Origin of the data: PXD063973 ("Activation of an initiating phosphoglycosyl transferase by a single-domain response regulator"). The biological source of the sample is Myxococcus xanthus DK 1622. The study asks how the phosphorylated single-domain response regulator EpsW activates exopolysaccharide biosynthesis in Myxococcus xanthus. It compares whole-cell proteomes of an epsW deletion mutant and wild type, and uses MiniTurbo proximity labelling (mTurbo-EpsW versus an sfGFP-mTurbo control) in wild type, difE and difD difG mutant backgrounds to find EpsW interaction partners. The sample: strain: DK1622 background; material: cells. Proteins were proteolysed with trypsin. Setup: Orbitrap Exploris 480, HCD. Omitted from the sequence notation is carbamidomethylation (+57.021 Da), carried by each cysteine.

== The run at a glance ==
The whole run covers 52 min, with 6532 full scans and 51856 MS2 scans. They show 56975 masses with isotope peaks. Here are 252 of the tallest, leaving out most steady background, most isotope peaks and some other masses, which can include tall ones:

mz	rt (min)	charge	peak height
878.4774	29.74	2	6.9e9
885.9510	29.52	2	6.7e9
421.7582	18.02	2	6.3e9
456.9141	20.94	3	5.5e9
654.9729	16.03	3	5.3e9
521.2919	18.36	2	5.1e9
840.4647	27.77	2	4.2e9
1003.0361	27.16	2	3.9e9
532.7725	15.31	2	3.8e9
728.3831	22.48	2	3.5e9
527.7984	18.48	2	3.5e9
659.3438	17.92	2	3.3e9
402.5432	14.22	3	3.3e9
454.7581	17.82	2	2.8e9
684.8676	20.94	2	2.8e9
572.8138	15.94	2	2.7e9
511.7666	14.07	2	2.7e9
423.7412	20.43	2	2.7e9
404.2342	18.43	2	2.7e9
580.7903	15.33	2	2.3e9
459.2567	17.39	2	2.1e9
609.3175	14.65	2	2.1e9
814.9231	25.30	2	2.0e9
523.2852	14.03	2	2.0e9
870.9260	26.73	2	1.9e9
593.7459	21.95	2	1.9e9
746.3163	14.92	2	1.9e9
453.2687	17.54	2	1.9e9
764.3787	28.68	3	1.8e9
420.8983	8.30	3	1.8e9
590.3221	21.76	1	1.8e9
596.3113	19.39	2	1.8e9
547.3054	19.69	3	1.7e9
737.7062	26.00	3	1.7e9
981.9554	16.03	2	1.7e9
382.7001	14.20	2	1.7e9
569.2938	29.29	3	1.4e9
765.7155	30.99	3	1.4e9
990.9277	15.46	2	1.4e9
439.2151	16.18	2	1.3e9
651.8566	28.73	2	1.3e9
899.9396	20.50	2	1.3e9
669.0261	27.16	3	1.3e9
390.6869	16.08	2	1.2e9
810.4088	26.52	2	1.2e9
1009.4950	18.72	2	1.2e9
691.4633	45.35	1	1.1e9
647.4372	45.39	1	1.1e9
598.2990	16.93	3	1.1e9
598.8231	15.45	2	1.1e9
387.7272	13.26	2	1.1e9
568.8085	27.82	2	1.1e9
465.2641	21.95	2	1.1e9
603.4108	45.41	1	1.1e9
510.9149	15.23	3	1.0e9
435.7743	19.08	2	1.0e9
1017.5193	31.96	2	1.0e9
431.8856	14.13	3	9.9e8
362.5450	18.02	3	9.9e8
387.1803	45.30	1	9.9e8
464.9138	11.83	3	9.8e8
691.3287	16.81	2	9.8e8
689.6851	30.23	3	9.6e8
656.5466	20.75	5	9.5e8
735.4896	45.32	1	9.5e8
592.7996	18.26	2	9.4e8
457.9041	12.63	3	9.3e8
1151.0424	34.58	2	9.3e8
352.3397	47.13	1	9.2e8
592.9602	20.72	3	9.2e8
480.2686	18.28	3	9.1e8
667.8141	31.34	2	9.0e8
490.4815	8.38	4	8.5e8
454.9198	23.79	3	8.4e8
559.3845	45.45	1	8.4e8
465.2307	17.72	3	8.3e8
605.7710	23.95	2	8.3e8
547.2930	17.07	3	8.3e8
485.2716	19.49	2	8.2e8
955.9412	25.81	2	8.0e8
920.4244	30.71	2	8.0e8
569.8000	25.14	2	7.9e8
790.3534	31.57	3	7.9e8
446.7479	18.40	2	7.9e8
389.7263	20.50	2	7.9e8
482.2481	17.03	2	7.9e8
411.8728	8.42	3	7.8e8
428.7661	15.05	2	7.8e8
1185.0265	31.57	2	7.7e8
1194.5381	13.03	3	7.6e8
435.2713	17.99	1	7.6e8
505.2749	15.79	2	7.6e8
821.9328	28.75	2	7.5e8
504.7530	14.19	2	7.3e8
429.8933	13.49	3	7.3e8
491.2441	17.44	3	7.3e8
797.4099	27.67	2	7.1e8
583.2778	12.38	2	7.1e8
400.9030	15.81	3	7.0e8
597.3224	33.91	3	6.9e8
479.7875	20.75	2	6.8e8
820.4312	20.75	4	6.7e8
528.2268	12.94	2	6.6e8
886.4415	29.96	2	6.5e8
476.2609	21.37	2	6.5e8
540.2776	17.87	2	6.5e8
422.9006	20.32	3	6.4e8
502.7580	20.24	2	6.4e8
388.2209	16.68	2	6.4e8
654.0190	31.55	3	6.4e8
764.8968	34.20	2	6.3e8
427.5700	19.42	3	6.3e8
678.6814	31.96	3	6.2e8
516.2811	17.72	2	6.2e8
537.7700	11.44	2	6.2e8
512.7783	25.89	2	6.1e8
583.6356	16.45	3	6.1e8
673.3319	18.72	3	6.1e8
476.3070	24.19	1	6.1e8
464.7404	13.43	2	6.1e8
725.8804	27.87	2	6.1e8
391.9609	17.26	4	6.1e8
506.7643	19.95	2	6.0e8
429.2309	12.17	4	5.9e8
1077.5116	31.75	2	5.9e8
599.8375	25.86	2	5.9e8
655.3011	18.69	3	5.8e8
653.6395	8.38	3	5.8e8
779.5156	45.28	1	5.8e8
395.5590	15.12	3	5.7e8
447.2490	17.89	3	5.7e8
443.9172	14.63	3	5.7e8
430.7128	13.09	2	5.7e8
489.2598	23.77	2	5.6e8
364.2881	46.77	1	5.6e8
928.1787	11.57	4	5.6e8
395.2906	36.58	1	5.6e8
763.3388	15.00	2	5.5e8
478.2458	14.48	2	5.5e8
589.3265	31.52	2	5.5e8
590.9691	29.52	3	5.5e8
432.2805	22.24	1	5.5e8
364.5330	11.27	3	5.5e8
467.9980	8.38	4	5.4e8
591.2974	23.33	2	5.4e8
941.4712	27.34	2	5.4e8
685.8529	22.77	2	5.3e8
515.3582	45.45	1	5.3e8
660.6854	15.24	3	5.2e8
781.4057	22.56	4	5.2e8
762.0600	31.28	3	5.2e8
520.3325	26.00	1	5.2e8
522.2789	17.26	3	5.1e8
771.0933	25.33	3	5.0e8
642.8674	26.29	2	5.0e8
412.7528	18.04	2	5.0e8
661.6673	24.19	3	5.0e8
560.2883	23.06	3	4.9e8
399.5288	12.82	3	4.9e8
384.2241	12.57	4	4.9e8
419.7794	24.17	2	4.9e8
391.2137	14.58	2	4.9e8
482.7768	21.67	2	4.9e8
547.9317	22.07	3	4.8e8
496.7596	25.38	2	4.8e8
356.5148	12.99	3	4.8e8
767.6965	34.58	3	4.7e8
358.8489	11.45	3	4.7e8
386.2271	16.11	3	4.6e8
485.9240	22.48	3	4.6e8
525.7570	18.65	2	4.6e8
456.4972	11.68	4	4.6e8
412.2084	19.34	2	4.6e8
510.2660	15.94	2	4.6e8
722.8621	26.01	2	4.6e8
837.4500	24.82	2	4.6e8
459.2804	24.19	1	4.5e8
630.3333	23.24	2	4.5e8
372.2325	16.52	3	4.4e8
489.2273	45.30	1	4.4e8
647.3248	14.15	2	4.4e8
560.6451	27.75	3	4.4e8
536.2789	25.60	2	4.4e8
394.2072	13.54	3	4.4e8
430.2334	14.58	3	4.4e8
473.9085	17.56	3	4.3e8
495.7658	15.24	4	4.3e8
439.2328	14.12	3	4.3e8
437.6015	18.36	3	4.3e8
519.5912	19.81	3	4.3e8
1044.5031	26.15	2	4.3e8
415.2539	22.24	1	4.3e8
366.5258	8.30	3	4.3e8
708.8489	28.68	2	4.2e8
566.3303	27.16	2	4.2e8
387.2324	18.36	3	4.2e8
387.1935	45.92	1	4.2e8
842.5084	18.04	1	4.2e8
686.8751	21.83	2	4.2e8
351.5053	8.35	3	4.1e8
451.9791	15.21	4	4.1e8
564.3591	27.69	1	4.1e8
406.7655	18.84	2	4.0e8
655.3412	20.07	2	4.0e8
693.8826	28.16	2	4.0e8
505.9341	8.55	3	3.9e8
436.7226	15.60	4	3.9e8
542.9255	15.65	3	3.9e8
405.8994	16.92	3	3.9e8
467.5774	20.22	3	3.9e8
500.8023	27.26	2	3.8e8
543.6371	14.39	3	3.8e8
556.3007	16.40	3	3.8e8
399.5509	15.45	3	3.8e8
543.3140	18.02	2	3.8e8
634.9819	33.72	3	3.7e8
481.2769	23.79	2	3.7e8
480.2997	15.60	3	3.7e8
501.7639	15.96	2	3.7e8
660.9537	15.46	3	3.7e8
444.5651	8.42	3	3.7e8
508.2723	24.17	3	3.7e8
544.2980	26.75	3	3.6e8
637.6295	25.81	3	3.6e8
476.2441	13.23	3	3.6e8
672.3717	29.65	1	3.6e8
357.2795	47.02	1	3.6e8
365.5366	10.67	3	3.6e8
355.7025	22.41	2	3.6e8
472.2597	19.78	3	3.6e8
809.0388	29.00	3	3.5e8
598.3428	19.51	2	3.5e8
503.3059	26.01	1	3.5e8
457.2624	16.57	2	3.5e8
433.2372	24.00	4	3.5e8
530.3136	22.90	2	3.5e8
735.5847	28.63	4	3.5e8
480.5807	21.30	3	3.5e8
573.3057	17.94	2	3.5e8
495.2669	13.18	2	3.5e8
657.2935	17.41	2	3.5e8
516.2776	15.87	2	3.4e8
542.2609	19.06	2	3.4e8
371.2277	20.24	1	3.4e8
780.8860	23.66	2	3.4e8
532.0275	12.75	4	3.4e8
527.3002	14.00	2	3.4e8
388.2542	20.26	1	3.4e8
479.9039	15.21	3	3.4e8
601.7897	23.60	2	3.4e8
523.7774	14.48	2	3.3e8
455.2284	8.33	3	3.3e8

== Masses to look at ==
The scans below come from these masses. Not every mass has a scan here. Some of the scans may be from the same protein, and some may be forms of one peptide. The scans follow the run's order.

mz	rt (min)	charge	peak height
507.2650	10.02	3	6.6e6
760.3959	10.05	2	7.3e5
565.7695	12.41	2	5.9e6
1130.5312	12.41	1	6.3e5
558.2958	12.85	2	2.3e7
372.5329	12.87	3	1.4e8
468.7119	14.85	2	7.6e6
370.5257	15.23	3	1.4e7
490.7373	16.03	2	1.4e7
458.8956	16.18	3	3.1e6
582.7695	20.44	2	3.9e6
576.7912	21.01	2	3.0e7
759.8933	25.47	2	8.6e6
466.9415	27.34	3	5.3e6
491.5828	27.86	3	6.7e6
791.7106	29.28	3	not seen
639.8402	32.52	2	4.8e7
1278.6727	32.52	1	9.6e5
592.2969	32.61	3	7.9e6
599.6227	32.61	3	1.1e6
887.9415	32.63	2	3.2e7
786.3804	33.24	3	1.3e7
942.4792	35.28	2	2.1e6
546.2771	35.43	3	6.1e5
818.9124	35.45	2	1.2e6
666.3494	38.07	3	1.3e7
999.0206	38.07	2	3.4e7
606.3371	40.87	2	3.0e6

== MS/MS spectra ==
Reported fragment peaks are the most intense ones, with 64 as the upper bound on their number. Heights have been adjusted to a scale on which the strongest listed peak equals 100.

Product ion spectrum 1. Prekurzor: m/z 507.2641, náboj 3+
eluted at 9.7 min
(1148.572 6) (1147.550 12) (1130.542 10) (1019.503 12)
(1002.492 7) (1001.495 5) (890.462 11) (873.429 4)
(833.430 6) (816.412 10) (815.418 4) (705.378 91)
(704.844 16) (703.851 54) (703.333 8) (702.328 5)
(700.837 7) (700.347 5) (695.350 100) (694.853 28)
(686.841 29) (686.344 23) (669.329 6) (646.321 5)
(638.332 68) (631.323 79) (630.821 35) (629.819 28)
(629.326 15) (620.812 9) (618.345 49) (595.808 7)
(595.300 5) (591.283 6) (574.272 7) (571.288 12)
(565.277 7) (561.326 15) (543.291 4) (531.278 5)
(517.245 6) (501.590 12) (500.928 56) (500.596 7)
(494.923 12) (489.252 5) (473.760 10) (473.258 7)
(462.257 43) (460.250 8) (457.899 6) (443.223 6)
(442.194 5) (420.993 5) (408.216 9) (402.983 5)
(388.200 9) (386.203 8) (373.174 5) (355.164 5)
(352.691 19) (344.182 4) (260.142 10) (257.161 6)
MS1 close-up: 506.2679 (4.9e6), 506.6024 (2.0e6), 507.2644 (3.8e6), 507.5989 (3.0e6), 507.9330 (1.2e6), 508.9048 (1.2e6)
Fragment ions: 462.26 y(4) | 561.33 y(5) | 618.35 y(6) | 705.38 y(7) | 833.43 y(8) | 890.46 y(9) | 1019.50 y(10) | 1147.55 y(11) | 638.33 y(12)^2+ | 703.85 y(13)^2+ | 344.18 b(6)^2+ | 815.42 b(7) | 816.41 y(8)-NH3 | 408.22 y(8)-H2O^2+ | 873.43 y(9)-NH3 | 1001.50 y(10)-H2O | 1002.49 y(10)-NH3 | 1130.54 y(11)-NH3 | 565.28 y(11)-H2O^2+ | 629.33 y(12)-H2O^2+ | 629.82 y(12)-NH3^2+ | 694.85 y(13)-H2O^2+ | 695.35 y(13)-NH3^2+ | 669.33 b(6)-H2O | 501.59 p-NH3^3+ | 257.16 internal KQ | 260.14 internal MK | 373.17 internal GVSE | 386.20 internal KQE | 388.20 internal MKQ | 443.22 internal KQEG | 517.25 internal MKQE
Leading candidate: LMKQEGQSGVSEVK - 99%
Source protein: Isocitrate dehydrogenase [NADP] (icd, Q1D6J3)

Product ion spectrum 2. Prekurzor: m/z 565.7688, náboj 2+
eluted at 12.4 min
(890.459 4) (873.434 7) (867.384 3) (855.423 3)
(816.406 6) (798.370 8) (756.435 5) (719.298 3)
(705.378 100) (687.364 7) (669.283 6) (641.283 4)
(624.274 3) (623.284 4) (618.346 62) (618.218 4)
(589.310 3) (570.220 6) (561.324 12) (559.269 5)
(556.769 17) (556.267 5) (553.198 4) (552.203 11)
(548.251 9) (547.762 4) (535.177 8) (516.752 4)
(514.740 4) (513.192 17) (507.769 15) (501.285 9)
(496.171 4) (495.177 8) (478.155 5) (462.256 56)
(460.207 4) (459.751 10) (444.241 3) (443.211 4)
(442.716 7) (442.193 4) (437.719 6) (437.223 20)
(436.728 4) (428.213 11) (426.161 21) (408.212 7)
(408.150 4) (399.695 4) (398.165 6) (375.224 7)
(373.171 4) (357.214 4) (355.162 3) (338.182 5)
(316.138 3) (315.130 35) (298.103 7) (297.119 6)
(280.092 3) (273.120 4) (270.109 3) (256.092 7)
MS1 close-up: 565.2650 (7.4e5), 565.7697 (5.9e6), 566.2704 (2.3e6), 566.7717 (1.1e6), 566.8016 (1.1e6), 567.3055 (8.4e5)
Relative to scan 1, the neutral mass is about 389.25 Da lighter. Shared peaks include scan 1's y(4), y(5), y(6), y(7) and y(9). Moved by the same mass: scan 1's b(7) to 426.16 (b(4) here).
Fragment ions: 375.22 y(3) | 462.26 y(4) | 561.32 y(5) | 618.35 y(6) | 705.38 y(7) | 890.46 y(9) | 298.10 b(3) | 426.16 b(4) | 513.19 b(5) | 570.22 b(6) | 669.28 b(7) | 357.21 y(3)-H2O | 444.24 y(4)-H2O | 687.36 y(7)-H2O | 816.41 y(8)-NH3 | 873.43 y(9)-NH3 | 436.73 y(9)-H2O^2+ | 437.22 y(9)-NH3^2+ | 280.09 b(3)-H2O | 408.15 b(4)-H2O | 496.17 b(5)-NH3 | 552.20 b(6)-H2O | 270.11 a(3) | 398.17 a(4) | 556.77 p-H2O^2+ | 273.12 internal GQS | 297.12 internal EGQ-H2O | 315.13 internal EGQ | 373.17 internal GVSE
Leading candidate: (-17.03)-QEGQSGVSEVK - 99%
Source protein: Isocitrate dehydrogenase [NADP] (icd, Q1D6J3)

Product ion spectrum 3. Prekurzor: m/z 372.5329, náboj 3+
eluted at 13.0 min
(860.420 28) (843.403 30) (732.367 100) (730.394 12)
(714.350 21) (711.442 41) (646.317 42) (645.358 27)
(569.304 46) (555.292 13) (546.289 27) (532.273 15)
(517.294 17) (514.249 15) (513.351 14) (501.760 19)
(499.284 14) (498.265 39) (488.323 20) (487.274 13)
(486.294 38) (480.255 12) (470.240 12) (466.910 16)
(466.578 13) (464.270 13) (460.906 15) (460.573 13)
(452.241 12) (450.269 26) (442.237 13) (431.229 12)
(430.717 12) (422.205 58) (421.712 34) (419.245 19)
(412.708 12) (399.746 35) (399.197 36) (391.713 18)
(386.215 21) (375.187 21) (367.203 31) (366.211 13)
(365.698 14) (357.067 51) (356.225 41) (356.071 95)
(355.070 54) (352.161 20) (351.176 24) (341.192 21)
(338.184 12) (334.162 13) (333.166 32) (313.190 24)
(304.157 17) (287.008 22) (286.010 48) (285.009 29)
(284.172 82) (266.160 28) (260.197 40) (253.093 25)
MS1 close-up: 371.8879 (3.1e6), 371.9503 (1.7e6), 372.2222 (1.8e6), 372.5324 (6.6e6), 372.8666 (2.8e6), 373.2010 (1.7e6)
Fragment ions: 284.17 y(2) | 399.20 y(3) | 498.27 y(4) | 569.30 y(5) | 732.37 y(6) | 860.42 y(7) | 430.72 y(7)^2+ | 266.16 y(2)-H2O | 480.26 y(4)-H2O | 714.35 y(6)-H2O | 843.40 y(7)-NH3 | 421.71 y(7)-H2O^2+ | 422.21 y(7)-NH3^2+ | 366.21 b(4)-H2O | 352.16 internal VDH
Leading candidate: AAIQYAVDHK - 99%
Source protein: Isocitrate dehydrogenase [NADP] (icd, Q1D6J3)

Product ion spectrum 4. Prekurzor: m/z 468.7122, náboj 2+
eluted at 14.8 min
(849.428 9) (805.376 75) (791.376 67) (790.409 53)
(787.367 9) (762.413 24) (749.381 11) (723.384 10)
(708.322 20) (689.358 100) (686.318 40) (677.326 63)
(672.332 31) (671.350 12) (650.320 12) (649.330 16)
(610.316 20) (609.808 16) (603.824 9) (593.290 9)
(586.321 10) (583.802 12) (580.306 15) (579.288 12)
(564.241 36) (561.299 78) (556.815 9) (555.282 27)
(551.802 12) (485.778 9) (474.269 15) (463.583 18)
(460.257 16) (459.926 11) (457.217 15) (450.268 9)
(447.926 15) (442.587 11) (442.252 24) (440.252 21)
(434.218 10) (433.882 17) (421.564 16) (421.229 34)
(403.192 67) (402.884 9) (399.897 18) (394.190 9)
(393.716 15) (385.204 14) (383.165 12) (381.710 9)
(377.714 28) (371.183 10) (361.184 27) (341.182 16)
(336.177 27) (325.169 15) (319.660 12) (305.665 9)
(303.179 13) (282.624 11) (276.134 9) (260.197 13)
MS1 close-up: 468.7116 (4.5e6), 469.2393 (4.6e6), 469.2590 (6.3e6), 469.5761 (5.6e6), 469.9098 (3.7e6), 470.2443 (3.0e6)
Fragment ions: 708.32 y(6) | 805.38 y(7) | 403.19 y(7)^2+ | 686.32 b(6) | 787.37 y(7)-H2O | 394.19 y(7)-H2O^2+
Leading candidate: MPDKVDMT - 98%
Source protein: Isocitrate dehydrogenase [NADP] (icd, Q1D6J3)

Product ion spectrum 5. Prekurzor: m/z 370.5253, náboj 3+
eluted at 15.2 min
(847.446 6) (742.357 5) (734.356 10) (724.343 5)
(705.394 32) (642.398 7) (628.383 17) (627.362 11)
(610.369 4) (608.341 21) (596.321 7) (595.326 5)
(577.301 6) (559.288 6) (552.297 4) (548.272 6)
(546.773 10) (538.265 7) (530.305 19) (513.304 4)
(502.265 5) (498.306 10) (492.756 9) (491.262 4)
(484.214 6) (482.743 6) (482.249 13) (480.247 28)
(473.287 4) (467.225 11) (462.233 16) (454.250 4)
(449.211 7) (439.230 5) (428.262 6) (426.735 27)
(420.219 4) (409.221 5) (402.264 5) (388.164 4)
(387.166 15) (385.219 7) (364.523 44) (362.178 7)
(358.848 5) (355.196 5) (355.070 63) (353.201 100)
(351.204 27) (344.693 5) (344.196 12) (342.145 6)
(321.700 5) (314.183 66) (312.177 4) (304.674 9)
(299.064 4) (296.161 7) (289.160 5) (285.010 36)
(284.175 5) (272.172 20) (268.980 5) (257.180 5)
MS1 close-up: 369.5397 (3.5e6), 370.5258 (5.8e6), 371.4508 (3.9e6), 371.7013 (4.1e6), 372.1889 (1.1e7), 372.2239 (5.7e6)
Fragment ions: 351.20 y(3) | 480.25 y(4) | 608.34 y(5) | 304.67 y(5)^2+ | 705.39 y(6) | 353.20 y(6)^2+ | 426.74 y(7)^2+ | 491.26 y(8)^2+ | 462.23 y(4)-H2O | 296.16 y(5)-NH3^2+ | 344.20 y(6)-H2O^2+ | 482.25 y(8)-H2O^2+ | 482.74 y(8)-NH3^2+ | 387.17 b(3)-H2O | 364.52 p-H2O^3+ | 355.20 internal PKE | 502.27 internal EFPK | 559.29 internal PKEFG
Leading candidate: QEFPKEFGK - 99%
Source protein: Isocitrate dehydrogenase [NADP] (icd, Q1D6J3)

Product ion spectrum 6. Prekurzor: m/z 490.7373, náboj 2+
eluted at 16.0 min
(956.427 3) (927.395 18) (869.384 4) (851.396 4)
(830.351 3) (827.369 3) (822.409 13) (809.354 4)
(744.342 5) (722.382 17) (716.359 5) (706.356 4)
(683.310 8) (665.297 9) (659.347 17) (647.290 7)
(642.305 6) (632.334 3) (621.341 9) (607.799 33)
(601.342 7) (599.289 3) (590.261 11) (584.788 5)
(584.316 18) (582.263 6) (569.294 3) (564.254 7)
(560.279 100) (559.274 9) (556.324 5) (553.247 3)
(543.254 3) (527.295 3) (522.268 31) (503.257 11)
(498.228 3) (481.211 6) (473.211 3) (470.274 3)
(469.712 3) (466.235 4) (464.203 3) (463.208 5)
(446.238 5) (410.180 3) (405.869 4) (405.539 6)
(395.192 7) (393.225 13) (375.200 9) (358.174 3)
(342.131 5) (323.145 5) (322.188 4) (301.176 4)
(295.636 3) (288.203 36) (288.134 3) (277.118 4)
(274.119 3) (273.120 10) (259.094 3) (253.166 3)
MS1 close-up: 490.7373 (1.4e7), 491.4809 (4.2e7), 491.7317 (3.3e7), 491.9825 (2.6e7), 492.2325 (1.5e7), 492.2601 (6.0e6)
Fragment ions: 322.19 y(2) | 393.23 y(3) | 522.27 y(4) | 621.34 y(5) | 722.38 y(6) | 259.09 b(2) | 342.13 b(3)-H2O
Leading candidate: EETVEAFR - 85%; or another sequence or form - 15%
Source protein: Isocitrate dehydrogenase [NADP] (icd, Q1D6J3)

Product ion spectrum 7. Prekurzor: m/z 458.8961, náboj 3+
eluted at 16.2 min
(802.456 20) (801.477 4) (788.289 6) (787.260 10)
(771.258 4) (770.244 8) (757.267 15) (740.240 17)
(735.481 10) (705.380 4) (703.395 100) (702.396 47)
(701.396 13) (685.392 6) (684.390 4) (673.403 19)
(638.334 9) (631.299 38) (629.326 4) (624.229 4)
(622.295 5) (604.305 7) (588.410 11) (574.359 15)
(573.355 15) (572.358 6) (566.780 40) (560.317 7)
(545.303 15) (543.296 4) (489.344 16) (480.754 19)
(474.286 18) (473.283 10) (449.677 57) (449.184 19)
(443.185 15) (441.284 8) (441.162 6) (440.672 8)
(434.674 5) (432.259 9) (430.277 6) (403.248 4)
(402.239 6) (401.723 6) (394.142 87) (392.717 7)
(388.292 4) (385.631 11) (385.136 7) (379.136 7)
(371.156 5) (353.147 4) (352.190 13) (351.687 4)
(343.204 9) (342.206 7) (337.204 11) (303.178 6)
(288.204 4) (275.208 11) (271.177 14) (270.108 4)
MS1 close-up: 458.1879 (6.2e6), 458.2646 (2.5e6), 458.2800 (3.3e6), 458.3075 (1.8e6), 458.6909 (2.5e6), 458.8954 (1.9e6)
Fragment ions: 474.29 y(3) | 401.72 y(6)^2+ | 480.75 y(8)^2+ | 566.78 y(10)^2+ | 631.30 y(11)^2+ | 392.72 y(6)-H2O^2+ | 622.30 y(11)-H2O^2+
Leading candidate: IEGDGTGRDIWR - 70%; or another sequence or form - 30%
Source protein: Isocitrate dehydrogenase [NADP] (icd, Q1D6J3), if the peptide is right

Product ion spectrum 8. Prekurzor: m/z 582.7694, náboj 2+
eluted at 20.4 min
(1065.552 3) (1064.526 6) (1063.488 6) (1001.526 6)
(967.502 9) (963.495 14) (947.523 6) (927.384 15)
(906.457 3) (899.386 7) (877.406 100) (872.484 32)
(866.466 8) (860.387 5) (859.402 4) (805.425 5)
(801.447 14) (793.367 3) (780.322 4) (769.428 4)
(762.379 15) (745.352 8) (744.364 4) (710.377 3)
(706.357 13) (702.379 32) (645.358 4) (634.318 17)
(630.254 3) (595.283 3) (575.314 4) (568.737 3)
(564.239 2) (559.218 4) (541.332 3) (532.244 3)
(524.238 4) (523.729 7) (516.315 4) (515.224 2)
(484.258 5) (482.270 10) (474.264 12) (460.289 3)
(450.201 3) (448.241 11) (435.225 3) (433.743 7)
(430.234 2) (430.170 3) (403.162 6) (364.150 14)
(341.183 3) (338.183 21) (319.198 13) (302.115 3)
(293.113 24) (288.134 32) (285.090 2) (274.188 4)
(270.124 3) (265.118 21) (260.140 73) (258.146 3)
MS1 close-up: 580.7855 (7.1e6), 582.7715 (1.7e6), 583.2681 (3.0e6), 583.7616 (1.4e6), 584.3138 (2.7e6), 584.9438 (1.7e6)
Fragment ions: 319.20 y(3) | 448.24 y(4) | 634.32 y(5) | 762.38 y(6) | 877.41 y(7) | 1063.49 y(8) | 532.24 y(8)^2+ | 288.13 b(2) | 403.16 b(3) | 430.23 y(4)-H2O | 744.36 y(6)-H2O | 745.35 y(6)-NH3 | 859.40 y(7)-H2O | 860.39 y(7)-NH3 | 523.73 y(8)-NH3^2+ | 270.12 b(2)-H2O | 260.14 a(2) | 302.12 internal WD | 430.17 internal WDQ | 515.22 internal QWEA | 559.22 internal DQWE
Leading candidate: TWDQWEATK - 99%
Source protein: Isocitrate dehydrogenase [NADP] (icd, Q1D6J3)

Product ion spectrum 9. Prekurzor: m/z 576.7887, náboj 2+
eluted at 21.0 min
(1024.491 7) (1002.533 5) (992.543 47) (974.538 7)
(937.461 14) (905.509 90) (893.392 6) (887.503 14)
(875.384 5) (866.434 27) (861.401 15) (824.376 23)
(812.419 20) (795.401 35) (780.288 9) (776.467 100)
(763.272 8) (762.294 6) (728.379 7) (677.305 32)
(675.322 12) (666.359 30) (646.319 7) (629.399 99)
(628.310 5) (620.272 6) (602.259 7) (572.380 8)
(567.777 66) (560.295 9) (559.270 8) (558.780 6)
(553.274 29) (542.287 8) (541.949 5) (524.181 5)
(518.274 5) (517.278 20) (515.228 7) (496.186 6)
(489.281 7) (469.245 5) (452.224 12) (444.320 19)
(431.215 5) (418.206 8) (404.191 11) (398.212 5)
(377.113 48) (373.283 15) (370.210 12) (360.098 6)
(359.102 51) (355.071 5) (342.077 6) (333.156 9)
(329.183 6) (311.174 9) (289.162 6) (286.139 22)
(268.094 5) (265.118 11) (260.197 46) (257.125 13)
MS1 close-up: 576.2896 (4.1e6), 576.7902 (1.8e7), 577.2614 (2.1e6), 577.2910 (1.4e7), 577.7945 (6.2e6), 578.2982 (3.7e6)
Fragment ions: 260.20 y(2) | 373.28 y(3) | 444.32 y(4) | 572.38 y(5) | 629.40 y(6) | 776.47 y(7) | 905.51 y(8) | 992.54 y(9) | 377.11 b(3) | 524.18 b(4) | 893.39 b(8) | 887.50 y(8)-H2O | 974.54 y(9)-H2O | 359.10 b(3)-H2O | 762.29 b(7)-H2O | 763.27 b(7)-NH3 | 496.19 a(4) | 257.13 internal GQA | 333.16 internal FGQ | 370.21 internal GQAI | 404.19 internal FGQA
Leading candidate: CSEFGQAIIK - 99%
Source protein: Isocitrate dehydrogenase [NADP] (icd, Q1D6J3)

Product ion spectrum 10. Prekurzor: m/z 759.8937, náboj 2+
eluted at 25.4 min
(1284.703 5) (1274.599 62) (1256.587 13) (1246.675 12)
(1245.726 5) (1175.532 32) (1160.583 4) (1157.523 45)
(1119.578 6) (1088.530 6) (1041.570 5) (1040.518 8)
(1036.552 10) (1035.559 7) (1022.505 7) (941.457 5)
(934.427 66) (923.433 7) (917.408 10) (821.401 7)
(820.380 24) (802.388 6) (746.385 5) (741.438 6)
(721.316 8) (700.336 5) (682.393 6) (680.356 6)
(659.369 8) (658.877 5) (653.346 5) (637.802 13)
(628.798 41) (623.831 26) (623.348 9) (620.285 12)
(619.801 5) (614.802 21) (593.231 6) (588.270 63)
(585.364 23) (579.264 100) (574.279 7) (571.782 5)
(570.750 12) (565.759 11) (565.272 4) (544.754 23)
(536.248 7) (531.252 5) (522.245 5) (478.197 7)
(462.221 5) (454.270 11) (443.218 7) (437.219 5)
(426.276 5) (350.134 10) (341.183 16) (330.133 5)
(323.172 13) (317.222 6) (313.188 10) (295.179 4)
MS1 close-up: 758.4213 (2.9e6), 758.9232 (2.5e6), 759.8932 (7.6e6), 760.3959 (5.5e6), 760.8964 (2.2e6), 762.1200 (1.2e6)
Fragment ions: 585.36 y(6) | 1284.70 y(12) | 350.13 b(3) | 478.20 b(4) | 593.23 b(5) | 721.32 b(6) | 820.38 b(7) | 934.43 b(8) | 544.75 b(10)^2+ | 1175.53 b(11) | 588.27 b(11)^2+ | 1274.60 b(12) | 637.80 b(12)^2+ | 802.39 b(7)-H2O | 917.41 b(8)-NH3 | 536.25 b(10)-NH3^2+ | 1157.52 b(11)-H2O | 579.26 b(11)-H2O^2+ | 1256.59 b(12)-H2O | 628.80 b(12)-H2O^2+ | 341.18 internal PGSV | 454.27 internal PGSVI
Leading candidate: YADQDKVNPGSVIL - 99%
Source protein: Isocitrate dehydrogenase [NADP] (icd, Q1D6J3)

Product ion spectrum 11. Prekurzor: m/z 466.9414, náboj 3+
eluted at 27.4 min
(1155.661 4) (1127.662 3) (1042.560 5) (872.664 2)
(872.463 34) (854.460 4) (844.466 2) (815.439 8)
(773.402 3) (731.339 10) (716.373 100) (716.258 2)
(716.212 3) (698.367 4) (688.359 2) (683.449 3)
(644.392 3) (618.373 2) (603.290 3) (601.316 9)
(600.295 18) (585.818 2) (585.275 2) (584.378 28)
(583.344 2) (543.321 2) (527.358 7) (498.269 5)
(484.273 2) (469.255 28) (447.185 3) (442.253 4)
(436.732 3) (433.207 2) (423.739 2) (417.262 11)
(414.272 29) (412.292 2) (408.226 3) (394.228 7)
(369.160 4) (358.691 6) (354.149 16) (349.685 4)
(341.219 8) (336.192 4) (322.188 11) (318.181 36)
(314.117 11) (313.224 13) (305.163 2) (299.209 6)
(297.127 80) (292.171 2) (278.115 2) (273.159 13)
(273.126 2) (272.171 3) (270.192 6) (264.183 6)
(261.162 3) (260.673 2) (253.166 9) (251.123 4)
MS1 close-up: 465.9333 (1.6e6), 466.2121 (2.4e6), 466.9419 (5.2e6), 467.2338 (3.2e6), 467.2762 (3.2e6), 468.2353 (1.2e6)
Fragment ions: 414.27 y(4) | 527.36 y(5) | 264.18 y(5)^2+ | 584.38 y(6) | 683.45 y(7) | 270.19 b(2) | 417.26 b(3) | 716.37 b(6) | 358.69 b(6)^2+ | 815.44 b(7) | 408.23 b(7)^2+ | 872.46 b(8) | 436.73 b(8)^2+ | 1042.56 b(10) | 1155.66 b(11) | 253.17 b(2)-NH3 | 583.34 b(5)-H2O | 292.17 b(5)-H2O^2+ | 698.37 b(6)-H2O | 349.69 b(6)-H2O^2+ | 854.46 b(8)-H2O | 484.27 b(9)-H2O^2+ | 844.47 a(8) | 1127.66 a(11) | 299.21 internal GIK | 341.22 internal GLGI | 412.29 internal LGIK | 447.19 internal FPSD
Leading candidate: IRFPSDVGLGIKP - 99%
Source protein: Isocitrate dehydrogenase [NADP] (icd, Q1D6J3)

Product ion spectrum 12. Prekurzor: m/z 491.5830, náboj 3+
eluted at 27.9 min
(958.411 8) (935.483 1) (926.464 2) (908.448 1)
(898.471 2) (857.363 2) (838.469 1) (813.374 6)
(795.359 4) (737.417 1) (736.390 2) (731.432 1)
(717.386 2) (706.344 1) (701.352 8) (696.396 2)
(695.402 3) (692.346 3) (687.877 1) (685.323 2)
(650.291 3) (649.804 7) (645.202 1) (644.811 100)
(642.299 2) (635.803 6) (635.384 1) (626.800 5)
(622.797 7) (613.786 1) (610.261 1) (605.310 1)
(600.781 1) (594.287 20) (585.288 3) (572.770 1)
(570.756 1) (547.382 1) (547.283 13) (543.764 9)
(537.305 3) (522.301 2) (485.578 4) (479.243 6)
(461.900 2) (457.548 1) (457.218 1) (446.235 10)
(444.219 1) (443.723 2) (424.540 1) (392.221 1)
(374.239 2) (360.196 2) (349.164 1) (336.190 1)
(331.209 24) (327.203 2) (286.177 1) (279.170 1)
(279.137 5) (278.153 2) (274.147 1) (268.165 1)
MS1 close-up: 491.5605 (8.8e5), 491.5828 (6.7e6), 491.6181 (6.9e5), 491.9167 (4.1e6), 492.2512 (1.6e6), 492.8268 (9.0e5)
Fragment ions: -
Leading candidate: unassigned

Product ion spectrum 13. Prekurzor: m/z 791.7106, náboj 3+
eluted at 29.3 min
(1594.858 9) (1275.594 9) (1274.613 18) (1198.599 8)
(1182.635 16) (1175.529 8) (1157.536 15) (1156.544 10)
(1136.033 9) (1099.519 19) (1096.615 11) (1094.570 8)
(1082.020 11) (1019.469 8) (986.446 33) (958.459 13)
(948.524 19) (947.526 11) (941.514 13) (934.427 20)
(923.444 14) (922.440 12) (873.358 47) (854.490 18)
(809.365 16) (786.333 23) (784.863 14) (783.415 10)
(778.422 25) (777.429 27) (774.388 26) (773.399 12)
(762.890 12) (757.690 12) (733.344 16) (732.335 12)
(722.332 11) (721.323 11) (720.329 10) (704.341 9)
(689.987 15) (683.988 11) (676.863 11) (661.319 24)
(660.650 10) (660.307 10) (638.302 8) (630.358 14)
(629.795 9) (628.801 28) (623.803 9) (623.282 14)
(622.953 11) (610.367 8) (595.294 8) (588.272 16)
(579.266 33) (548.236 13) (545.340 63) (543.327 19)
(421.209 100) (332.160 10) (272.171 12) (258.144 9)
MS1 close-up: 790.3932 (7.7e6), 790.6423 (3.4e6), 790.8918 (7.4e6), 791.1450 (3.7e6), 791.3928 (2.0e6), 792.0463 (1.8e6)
Compared with scan 10, this peptide measures about 854.34 Da heavier. Shared peaks include scan 10's b(6), b(8), b(11), b(11)^2+ and b(12).
Fragment ions: 786.33 y(6) | 873.36 y(7) | 986.45 y(8) | 1099.52 y(9) | 1198.60 y(10) | 721.32 b(6) | 934.43 b(8) | 1175.53 b(11) | 588.27 b(11)^2+ | 1274.61 b(12) | 722.33 y(6)-CH4SO | 809.37 y(7)-CH4SO | 1157.54 b(11)-H2O | 579.27 b(11)-H2O^2+ | 628.80 b(12)-H2O^2+ | 258.14 internal LSG
Leading candidate: YADQDKVNPGSVILSGEM(+15.99)MFR - 50%; or YADQDKVNPGSVILSGEMM(+15.99)FR - 35%
Source protein: Isocitrate dehydrogenase [NADP] (icd, Q1D6J3)

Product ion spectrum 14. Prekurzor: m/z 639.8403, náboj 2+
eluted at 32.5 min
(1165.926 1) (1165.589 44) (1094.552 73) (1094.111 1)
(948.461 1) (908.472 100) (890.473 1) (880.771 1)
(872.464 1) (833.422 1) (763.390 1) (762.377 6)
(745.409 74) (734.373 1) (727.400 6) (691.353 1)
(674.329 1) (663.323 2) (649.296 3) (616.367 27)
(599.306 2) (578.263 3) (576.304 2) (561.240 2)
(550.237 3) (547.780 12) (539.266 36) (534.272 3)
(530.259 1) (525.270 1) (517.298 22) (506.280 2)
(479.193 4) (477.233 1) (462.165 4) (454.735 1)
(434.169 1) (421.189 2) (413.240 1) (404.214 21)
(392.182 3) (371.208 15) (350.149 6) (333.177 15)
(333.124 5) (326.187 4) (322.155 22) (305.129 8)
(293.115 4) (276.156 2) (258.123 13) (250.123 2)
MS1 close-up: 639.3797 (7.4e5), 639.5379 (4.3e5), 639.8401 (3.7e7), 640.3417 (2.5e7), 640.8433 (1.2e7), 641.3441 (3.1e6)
Fragment ions: 276.16 y(2) | 333.18 y(3) | 404.21 y(4) | 517.30 y(5) | 616.37 y(6) | 745.41 y(7) | 908.47 y(8) | 1094.55 y(9) | 547.78 y(9)^2+ | 1165.59 y(10) | 371.21 b(3) | 534.27 b(4) | 762.38 b(6) | 727.40 y(7)-H2O | 539.27 y(9)-NH3^2+ | 506.28 a(4) | 258.12 internal AW | 293.12 internal YE | 322.16 internal WY-CO | 350.15 internal WY | 392.18 internal YEV | 413.24 internal EVLA | 421.19 internal AWY | 479.19 internal WYE | 578.26 internal WYEV
Leading candidate: IAWYEVLAGEK - 99%
Source protein: Isocitrate dehydrogenase [NADP] (icd, Q1D6J3)

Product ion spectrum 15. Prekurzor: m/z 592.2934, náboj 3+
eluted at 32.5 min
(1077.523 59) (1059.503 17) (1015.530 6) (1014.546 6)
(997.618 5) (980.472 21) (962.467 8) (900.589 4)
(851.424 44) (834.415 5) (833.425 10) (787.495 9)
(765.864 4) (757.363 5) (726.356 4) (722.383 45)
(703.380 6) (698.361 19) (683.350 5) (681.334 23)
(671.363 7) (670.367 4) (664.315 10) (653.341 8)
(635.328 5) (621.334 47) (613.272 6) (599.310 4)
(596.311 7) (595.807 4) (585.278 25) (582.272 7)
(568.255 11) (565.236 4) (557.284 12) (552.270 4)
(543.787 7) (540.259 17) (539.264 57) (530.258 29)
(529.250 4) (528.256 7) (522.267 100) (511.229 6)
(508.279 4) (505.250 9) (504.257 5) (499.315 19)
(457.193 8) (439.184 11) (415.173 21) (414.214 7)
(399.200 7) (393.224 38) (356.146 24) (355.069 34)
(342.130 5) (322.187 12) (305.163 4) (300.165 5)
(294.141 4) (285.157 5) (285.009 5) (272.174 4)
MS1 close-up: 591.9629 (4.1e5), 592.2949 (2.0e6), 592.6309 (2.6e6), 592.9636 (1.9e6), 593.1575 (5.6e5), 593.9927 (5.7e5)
Relative to scan 6, this peptide measures about 794.40 Da heavier. The peaks in common include that scan's y(2), y(3), y(4), y(5) and y(6).
Fragment ions: 322.19 y(2) | 393.22 y(3) | 522.27 y(4) | 621.33 y(5) | 722.38 y(6) | 851.42 y(7) | 980.47 y(8) | 1077.52 y(9) | 539.26 y(9)^2+ | 595.81 y(10)^2+ | 285.16 b(3) | 399.20 b(4) | 585.28 b(5) | 698.36 b(6) | 305.16 y(2)-NH3 | 504.26 y(4)-H2O | 962.47 y(8)-H2O | 1059.50 y(9)-H2O | 530.26 y(9)-H2O^2+ | 568.26 b(5)-NH3 | 681.33 b(6)-NH3 | 557.28 a(5) | 670.37 a(6) | 356.15 internal PEE | 414.21 internal NWL | 415.17 internal NNW | 457.19 internal PEET | 528.26 internal NNWL
Leading candidate: AVNNWLPEETVEAFR - 90%
Source protein: Isocitrate dehydrogenase [NADP] (icd, Q1D6J3)

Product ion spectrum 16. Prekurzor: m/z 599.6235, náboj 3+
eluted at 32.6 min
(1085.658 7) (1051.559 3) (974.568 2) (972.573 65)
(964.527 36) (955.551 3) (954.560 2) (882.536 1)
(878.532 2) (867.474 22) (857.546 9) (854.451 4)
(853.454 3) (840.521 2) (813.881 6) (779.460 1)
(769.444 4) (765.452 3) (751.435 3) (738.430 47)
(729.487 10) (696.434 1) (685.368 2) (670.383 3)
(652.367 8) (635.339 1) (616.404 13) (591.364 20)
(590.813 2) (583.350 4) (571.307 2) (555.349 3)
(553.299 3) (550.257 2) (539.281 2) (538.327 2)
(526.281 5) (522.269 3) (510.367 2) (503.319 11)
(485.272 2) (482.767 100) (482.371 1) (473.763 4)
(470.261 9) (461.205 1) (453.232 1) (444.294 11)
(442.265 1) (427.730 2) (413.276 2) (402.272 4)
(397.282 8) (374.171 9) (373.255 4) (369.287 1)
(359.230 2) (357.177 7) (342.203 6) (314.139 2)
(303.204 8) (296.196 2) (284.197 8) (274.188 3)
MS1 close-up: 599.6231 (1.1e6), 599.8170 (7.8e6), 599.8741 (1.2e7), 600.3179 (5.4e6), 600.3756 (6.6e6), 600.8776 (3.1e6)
Fragment ions: -
Leading candidate: not identified

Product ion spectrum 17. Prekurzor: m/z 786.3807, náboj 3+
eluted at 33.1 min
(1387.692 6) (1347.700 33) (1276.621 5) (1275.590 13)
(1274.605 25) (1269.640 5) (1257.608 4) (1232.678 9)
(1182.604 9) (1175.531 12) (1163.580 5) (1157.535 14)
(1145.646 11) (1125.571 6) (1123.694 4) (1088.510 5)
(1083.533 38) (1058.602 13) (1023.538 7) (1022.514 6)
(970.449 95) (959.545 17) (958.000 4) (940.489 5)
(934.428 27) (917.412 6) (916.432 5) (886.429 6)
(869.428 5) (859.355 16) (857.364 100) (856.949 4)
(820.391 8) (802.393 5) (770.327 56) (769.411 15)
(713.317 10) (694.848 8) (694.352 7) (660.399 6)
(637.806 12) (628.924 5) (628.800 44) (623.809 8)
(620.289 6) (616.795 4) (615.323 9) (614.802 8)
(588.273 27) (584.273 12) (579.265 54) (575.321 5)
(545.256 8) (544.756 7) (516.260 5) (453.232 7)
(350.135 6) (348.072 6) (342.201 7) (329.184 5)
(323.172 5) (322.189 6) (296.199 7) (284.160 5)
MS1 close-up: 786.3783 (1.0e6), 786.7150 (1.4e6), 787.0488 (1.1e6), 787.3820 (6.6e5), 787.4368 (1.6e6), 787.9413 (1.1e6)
Relative to scan 10, this peptide measures about 838.35 Da heavier. The peaks in common include scan 10's b(3), b(7), b(8), b(10)^2+, b(11), b(11)^2+, b(12) and b(12)^2+.
Fragment ions: 322.19 y(2) | 453.23 y(3) | 584.27 y(4) | 713.32 y(5) | 770.33 y(6) | 857.36 y(7) | 970.45 y(8) | 1083.53 y(9) | 1182.60 y(10) | 1269.64 y(11) | 940.49 y(17)^2+ | 350.14 b(3) | 820.39 b(7) | 934.43 b(8) | 1088.51 b(10) | 544.76 b(10)^2+ | 1175.53 b(11) | 588.27 b(11)^2+ | 1274.61 b(12) | 637.81 b(12)^2+ | 1387.69 b(13) | 694.35 b(13)^2+ | 916.43 b(8)-H2O | 917.41 b(8)-NH3 | 1157.54 b(11)-H2O | 579.27 b(11)-H2O^2+ | 628.80 b(12)-H2O^2+ | 545.26 b(10)^2+ M+1 | 694.85 b(13)^2+ M+1
Leading candidate: YADQDKVNPGSVILSGEMMFR - 99%
Source protein: Isocitrate dehydrogenase [NADP] (icd, Q1D6J3)

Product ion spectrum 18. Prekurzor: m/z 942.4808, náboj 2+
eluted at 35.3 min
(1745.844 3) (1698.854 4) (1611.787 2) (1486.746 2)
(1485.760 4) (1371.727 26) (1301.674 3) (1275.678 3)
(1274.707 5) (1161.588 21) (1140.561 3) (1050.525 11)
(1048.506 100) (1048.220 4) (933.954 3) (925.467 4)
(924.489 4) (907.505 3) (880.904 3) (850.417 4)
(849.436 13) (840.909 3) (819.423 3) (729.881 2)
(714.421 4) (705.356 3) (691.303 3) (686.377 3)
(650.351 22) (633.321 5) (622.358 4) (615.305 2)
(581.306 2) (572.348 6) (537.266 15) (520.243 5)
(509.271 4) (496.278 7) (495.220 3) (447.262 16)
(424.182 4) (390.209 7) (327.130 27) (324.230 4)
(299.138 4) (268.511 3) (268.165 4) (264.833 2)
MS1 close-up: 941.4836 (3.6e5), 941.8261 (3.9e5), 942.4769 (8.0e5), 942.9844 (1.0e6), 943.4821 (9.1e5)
Fragment ions: 390.21 y(4) | 691.30 y(7) | 1048.51 y(10) | 1161.59 y(11) | 581.31 y(11)^2+ | 1371.73 y(13) | 686.38 y(13)^2+ | 1485.76 y(14) | 849.44 y(16)^2+ | 840.91 y(16)-NH3^2+ | 495.22 b(5)-H2O | 705.36 b(7)-H2O | 819.42 b(8)-NH3 | 933.95 p-NH3^2+ | 324.23 internal PII | 327.13 internal PDN | 424.18 internal PDNP | 537.27 internal PDNPI | 650.35 internal PDNPII
Leading candidate: SVPDNPIIPFIEGDGTGR - 90%
Source protein: Isocitrate dehydrogenase [NADP] (icd, Q1D6J3)

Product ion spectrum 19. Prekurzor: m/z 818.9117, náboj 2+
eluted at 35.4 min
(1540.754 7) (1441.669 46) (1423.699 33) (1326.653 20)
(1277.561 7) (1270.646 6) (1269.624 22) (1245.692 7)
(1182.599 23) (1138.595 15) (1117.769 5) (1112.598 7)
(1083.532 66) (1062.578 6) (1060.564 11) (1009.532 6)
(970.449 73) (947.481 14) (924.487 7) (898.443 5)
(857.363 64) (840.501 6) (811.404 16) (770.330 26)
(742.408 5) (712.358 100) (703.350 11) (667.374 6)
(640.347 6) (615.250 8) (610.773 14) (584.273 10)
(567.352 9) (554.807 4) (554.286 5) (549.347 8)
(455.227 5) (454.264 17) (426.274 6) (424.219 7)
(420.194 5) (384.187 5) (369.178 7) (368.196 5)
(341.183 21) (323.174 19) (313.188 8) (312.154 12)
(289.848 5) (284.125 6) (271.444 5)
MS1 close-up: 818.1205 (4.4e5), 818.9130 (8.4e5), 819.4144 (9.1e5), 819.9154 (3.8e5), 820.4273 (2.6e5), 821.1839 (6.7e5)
Relative to scan 17, this peptide measures about 720.31 Da lighter. The peaks in common include that scan's y(4), y(6), y(7), y(8), y(9), y(10) and y(11). Moved by the same mass: scan 17's b(10) to 368.20 (b(4) here), b(11) to 455.23 (b(5) here), b(12) to 554.29 (b(6) here), b(13) to 667.37 (b(7) here).
Fragment ions: 584.27 y(4) | 770.33 y(6) | 857.36 y(7) | 970.45 y(8) | 1083.53 y(9) | 1182.60 y(10) | 1269.62 y(11) | 1326.65 y(12) | 1423.70 y(13) | 712.36 y(13)^2+ | 368.20 b(4) | 455.23 b(5) | 554.29 b(6) | 667.37 b(7) | 703.35 y(13)-H2O^2+ | 341.18 internal PGSV | 454.26 internal PGSVI | 567.35 internal PGSVIL
Leading candidate: VNPGSVILSGEMMFR - 99%
Source protein: Isocitrate dehydrogenase [NADP] (icd, Q1D6J3)

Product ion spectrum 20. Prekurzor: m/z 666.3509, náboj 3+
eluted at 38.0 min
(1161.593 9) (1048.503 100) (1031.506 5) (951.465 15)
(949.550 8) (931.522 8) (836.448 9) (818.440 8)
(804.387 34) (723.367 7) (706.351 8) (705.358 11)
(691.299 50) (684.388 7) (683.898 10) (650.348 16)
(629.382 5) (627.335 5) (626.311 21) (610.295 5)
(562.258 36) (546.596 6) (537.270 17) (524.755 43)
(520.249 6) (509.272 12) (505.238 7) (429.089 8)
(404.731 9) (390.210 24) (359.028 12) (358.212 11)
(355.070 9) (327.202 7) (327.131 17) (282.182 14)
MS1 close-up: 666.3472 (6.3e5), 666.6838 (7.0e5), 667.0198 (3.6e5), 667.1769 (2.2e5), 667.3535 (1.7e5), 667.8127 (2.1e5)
Compared with scan 18, this peptide measures about 113.08 Da heavier. Shared peaks include that scan's y(4), y(7), y(10) and y(11).
Fragment ions: 390.21 y(4) | 505.24 y(5) | 562.26 y(6) | 691.30 y(7) | 804.39 y(8) | 951.47 y(9) | 1048.50 y(10) | 524.76 y(10)^2+ | 1161.59 y(11) | 626.31 b(6) | 723.37 b(7) | 836.45 b(8) | 949.55 b(9) | 282.18 b(3)-H2O | 705.36 b(7)-H2O | 706.35 b(7)-NH3 | 818.44 b(8)-H2O | 931.52 b(9)-H2O | 327.13 internal PDN | 358.21 internal IPF | 537.27 internal PDNPI | 650.35 internal PDNPII
Leading candidate: LSVPDNPIIPFIEGDGTGR - 99%
Source protein: Isocitrate dehydrogenase [NADP] (icd, Q1D6J3)

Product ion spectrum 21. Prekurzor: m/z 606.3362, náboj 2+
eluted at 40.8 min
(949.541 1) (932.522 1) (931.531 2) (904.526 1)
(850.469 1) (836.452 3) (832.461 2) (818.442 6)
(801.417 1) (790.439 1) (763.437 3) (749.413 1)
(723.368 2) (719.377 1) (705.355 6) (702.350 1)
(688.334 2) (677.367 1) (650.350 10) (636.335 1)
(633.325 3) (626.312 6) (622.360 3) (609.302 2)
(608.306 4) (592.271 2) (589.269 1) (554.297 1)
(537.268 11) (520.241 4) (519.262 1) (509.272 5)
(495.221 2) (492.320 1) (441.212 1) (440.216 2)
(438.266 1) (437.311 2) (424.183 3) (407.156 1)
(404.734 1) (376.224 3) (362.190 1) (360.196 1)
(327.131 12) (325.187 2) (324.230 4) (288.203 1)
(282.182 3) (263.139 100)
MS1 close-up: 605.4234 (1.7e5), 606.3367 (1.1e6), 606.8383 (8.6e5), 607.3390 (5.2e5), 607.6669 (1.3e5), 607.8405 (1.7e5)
Against scan 20, the neutral mass is about 785.37 Da lighter. Recurring here: that scan's b(6), b(7), b(8) and b(9). Shifted by that mass: scan 20's y(11) to 376.22 (y(3) here).
Fragment ions: 263.14 y(2) | 376.22 y(3) | 626.31 b(6) | 723.37 b(7) | 836.45 b(8) | 949.54 b(9) | 282.18 b(3)-H2O | 608.31 b(6)-H2O | 705.36 b(7)-H2O | 818.44 b(8)-H2O | 931.53 b(9)-H2O | 324.23 internal PII | 325.19 internal NPI | 327.13 internal PDN | 424.18 internal PDNP | 440.22 internal DNPI | 537.27 internal PDNPI | 650.35 internal PDNPII
Leading candidate: LSVPDNPIIPF - 65%; or another sequence or form - 35%
Source protein: Isocitrate dehydrogenase [NADP] (icd, Q1D6J3), if the peptide is right

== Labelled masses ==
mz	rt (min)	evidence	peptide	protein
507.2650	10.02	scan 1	LMKQEGQSGVSEVK	icd
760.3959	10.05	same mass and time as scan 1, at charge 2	LMKQEGQSGVSEVK	icd
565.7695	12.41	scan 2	(-17.03)-QEGQSGVSEVK	icd
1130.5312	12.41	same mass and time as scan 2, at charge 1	(-17.03)-QEGQSGVSEVK	icd
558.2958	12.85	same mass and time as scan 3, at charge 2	AAIQYAVDHK	icd
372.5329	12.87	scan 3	AAIQYAVDHK	icd
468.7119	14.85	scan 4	MPDKVDMT	icd
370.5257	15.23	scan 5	QEFPKEFGK	icd
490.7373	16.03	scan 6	EETVEAFR	icd
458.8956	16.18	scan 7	IEGDGTGRDIWR (uncertain)	icd, if the peptide is right
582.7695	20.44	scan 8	TWDQWEATK	icd
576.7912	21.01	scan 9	CSEFGQAIIK	icd
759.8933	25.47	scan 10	YADQDKVNPGSVIL	icd
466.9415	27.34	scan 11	IRFPSDVGLGIKP	icd
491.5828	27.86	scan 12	not assigned	-
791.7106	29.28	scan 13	YADQDKVNPGSVILSGEM(+15.99)MFR (site uncertain)	icd
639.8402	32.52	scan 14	IAWYEVLAGEK	icd
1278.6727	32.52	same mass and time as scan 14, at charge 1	IAWYEVLAGEK	icd
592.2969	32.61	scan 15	AVNNWLPEETVEAFR	icd
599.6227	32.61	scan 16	not assigned	-
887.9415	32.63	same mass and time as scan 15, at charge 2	AVNNWLPEETVEAFR	icd
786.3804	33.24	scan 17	YADQDKVNPGSVILSGEMMFR	icd
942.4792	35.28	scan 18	SVPDNPIIPFIEGDGTGR	icd
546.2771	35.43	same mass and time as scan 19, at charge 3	VNPGSVILSGEMMFR	icd
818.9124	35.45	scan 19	VNPGSVILSGEMMFR	icd
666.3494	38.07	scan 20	LSVPDNPIIPFIEGDGTGR	icd
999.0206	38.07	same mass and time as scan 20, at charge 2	LSVPDNPIIPFIEGDGTGR	icd
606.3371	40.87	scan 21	LSVPDNPIIPF (uncertain)	icd, if the peptide is right

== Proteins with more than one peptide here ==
- Scans 1, 2, 3, 4, 5, 6, 8, 9, 10, 11, 13, 14, 15, 17, 18, 19 and 20: 16 peptides of Isocitrate dehydrogenase [NADP] (icd, Q1D6J3). These scans cover residues 17-35, 59-69, 73-87, 137-144, 175-196, 208-217, 255-263, 356-376 and 407-430 of its 432 residues. Scans 7 and 21 may belong here too.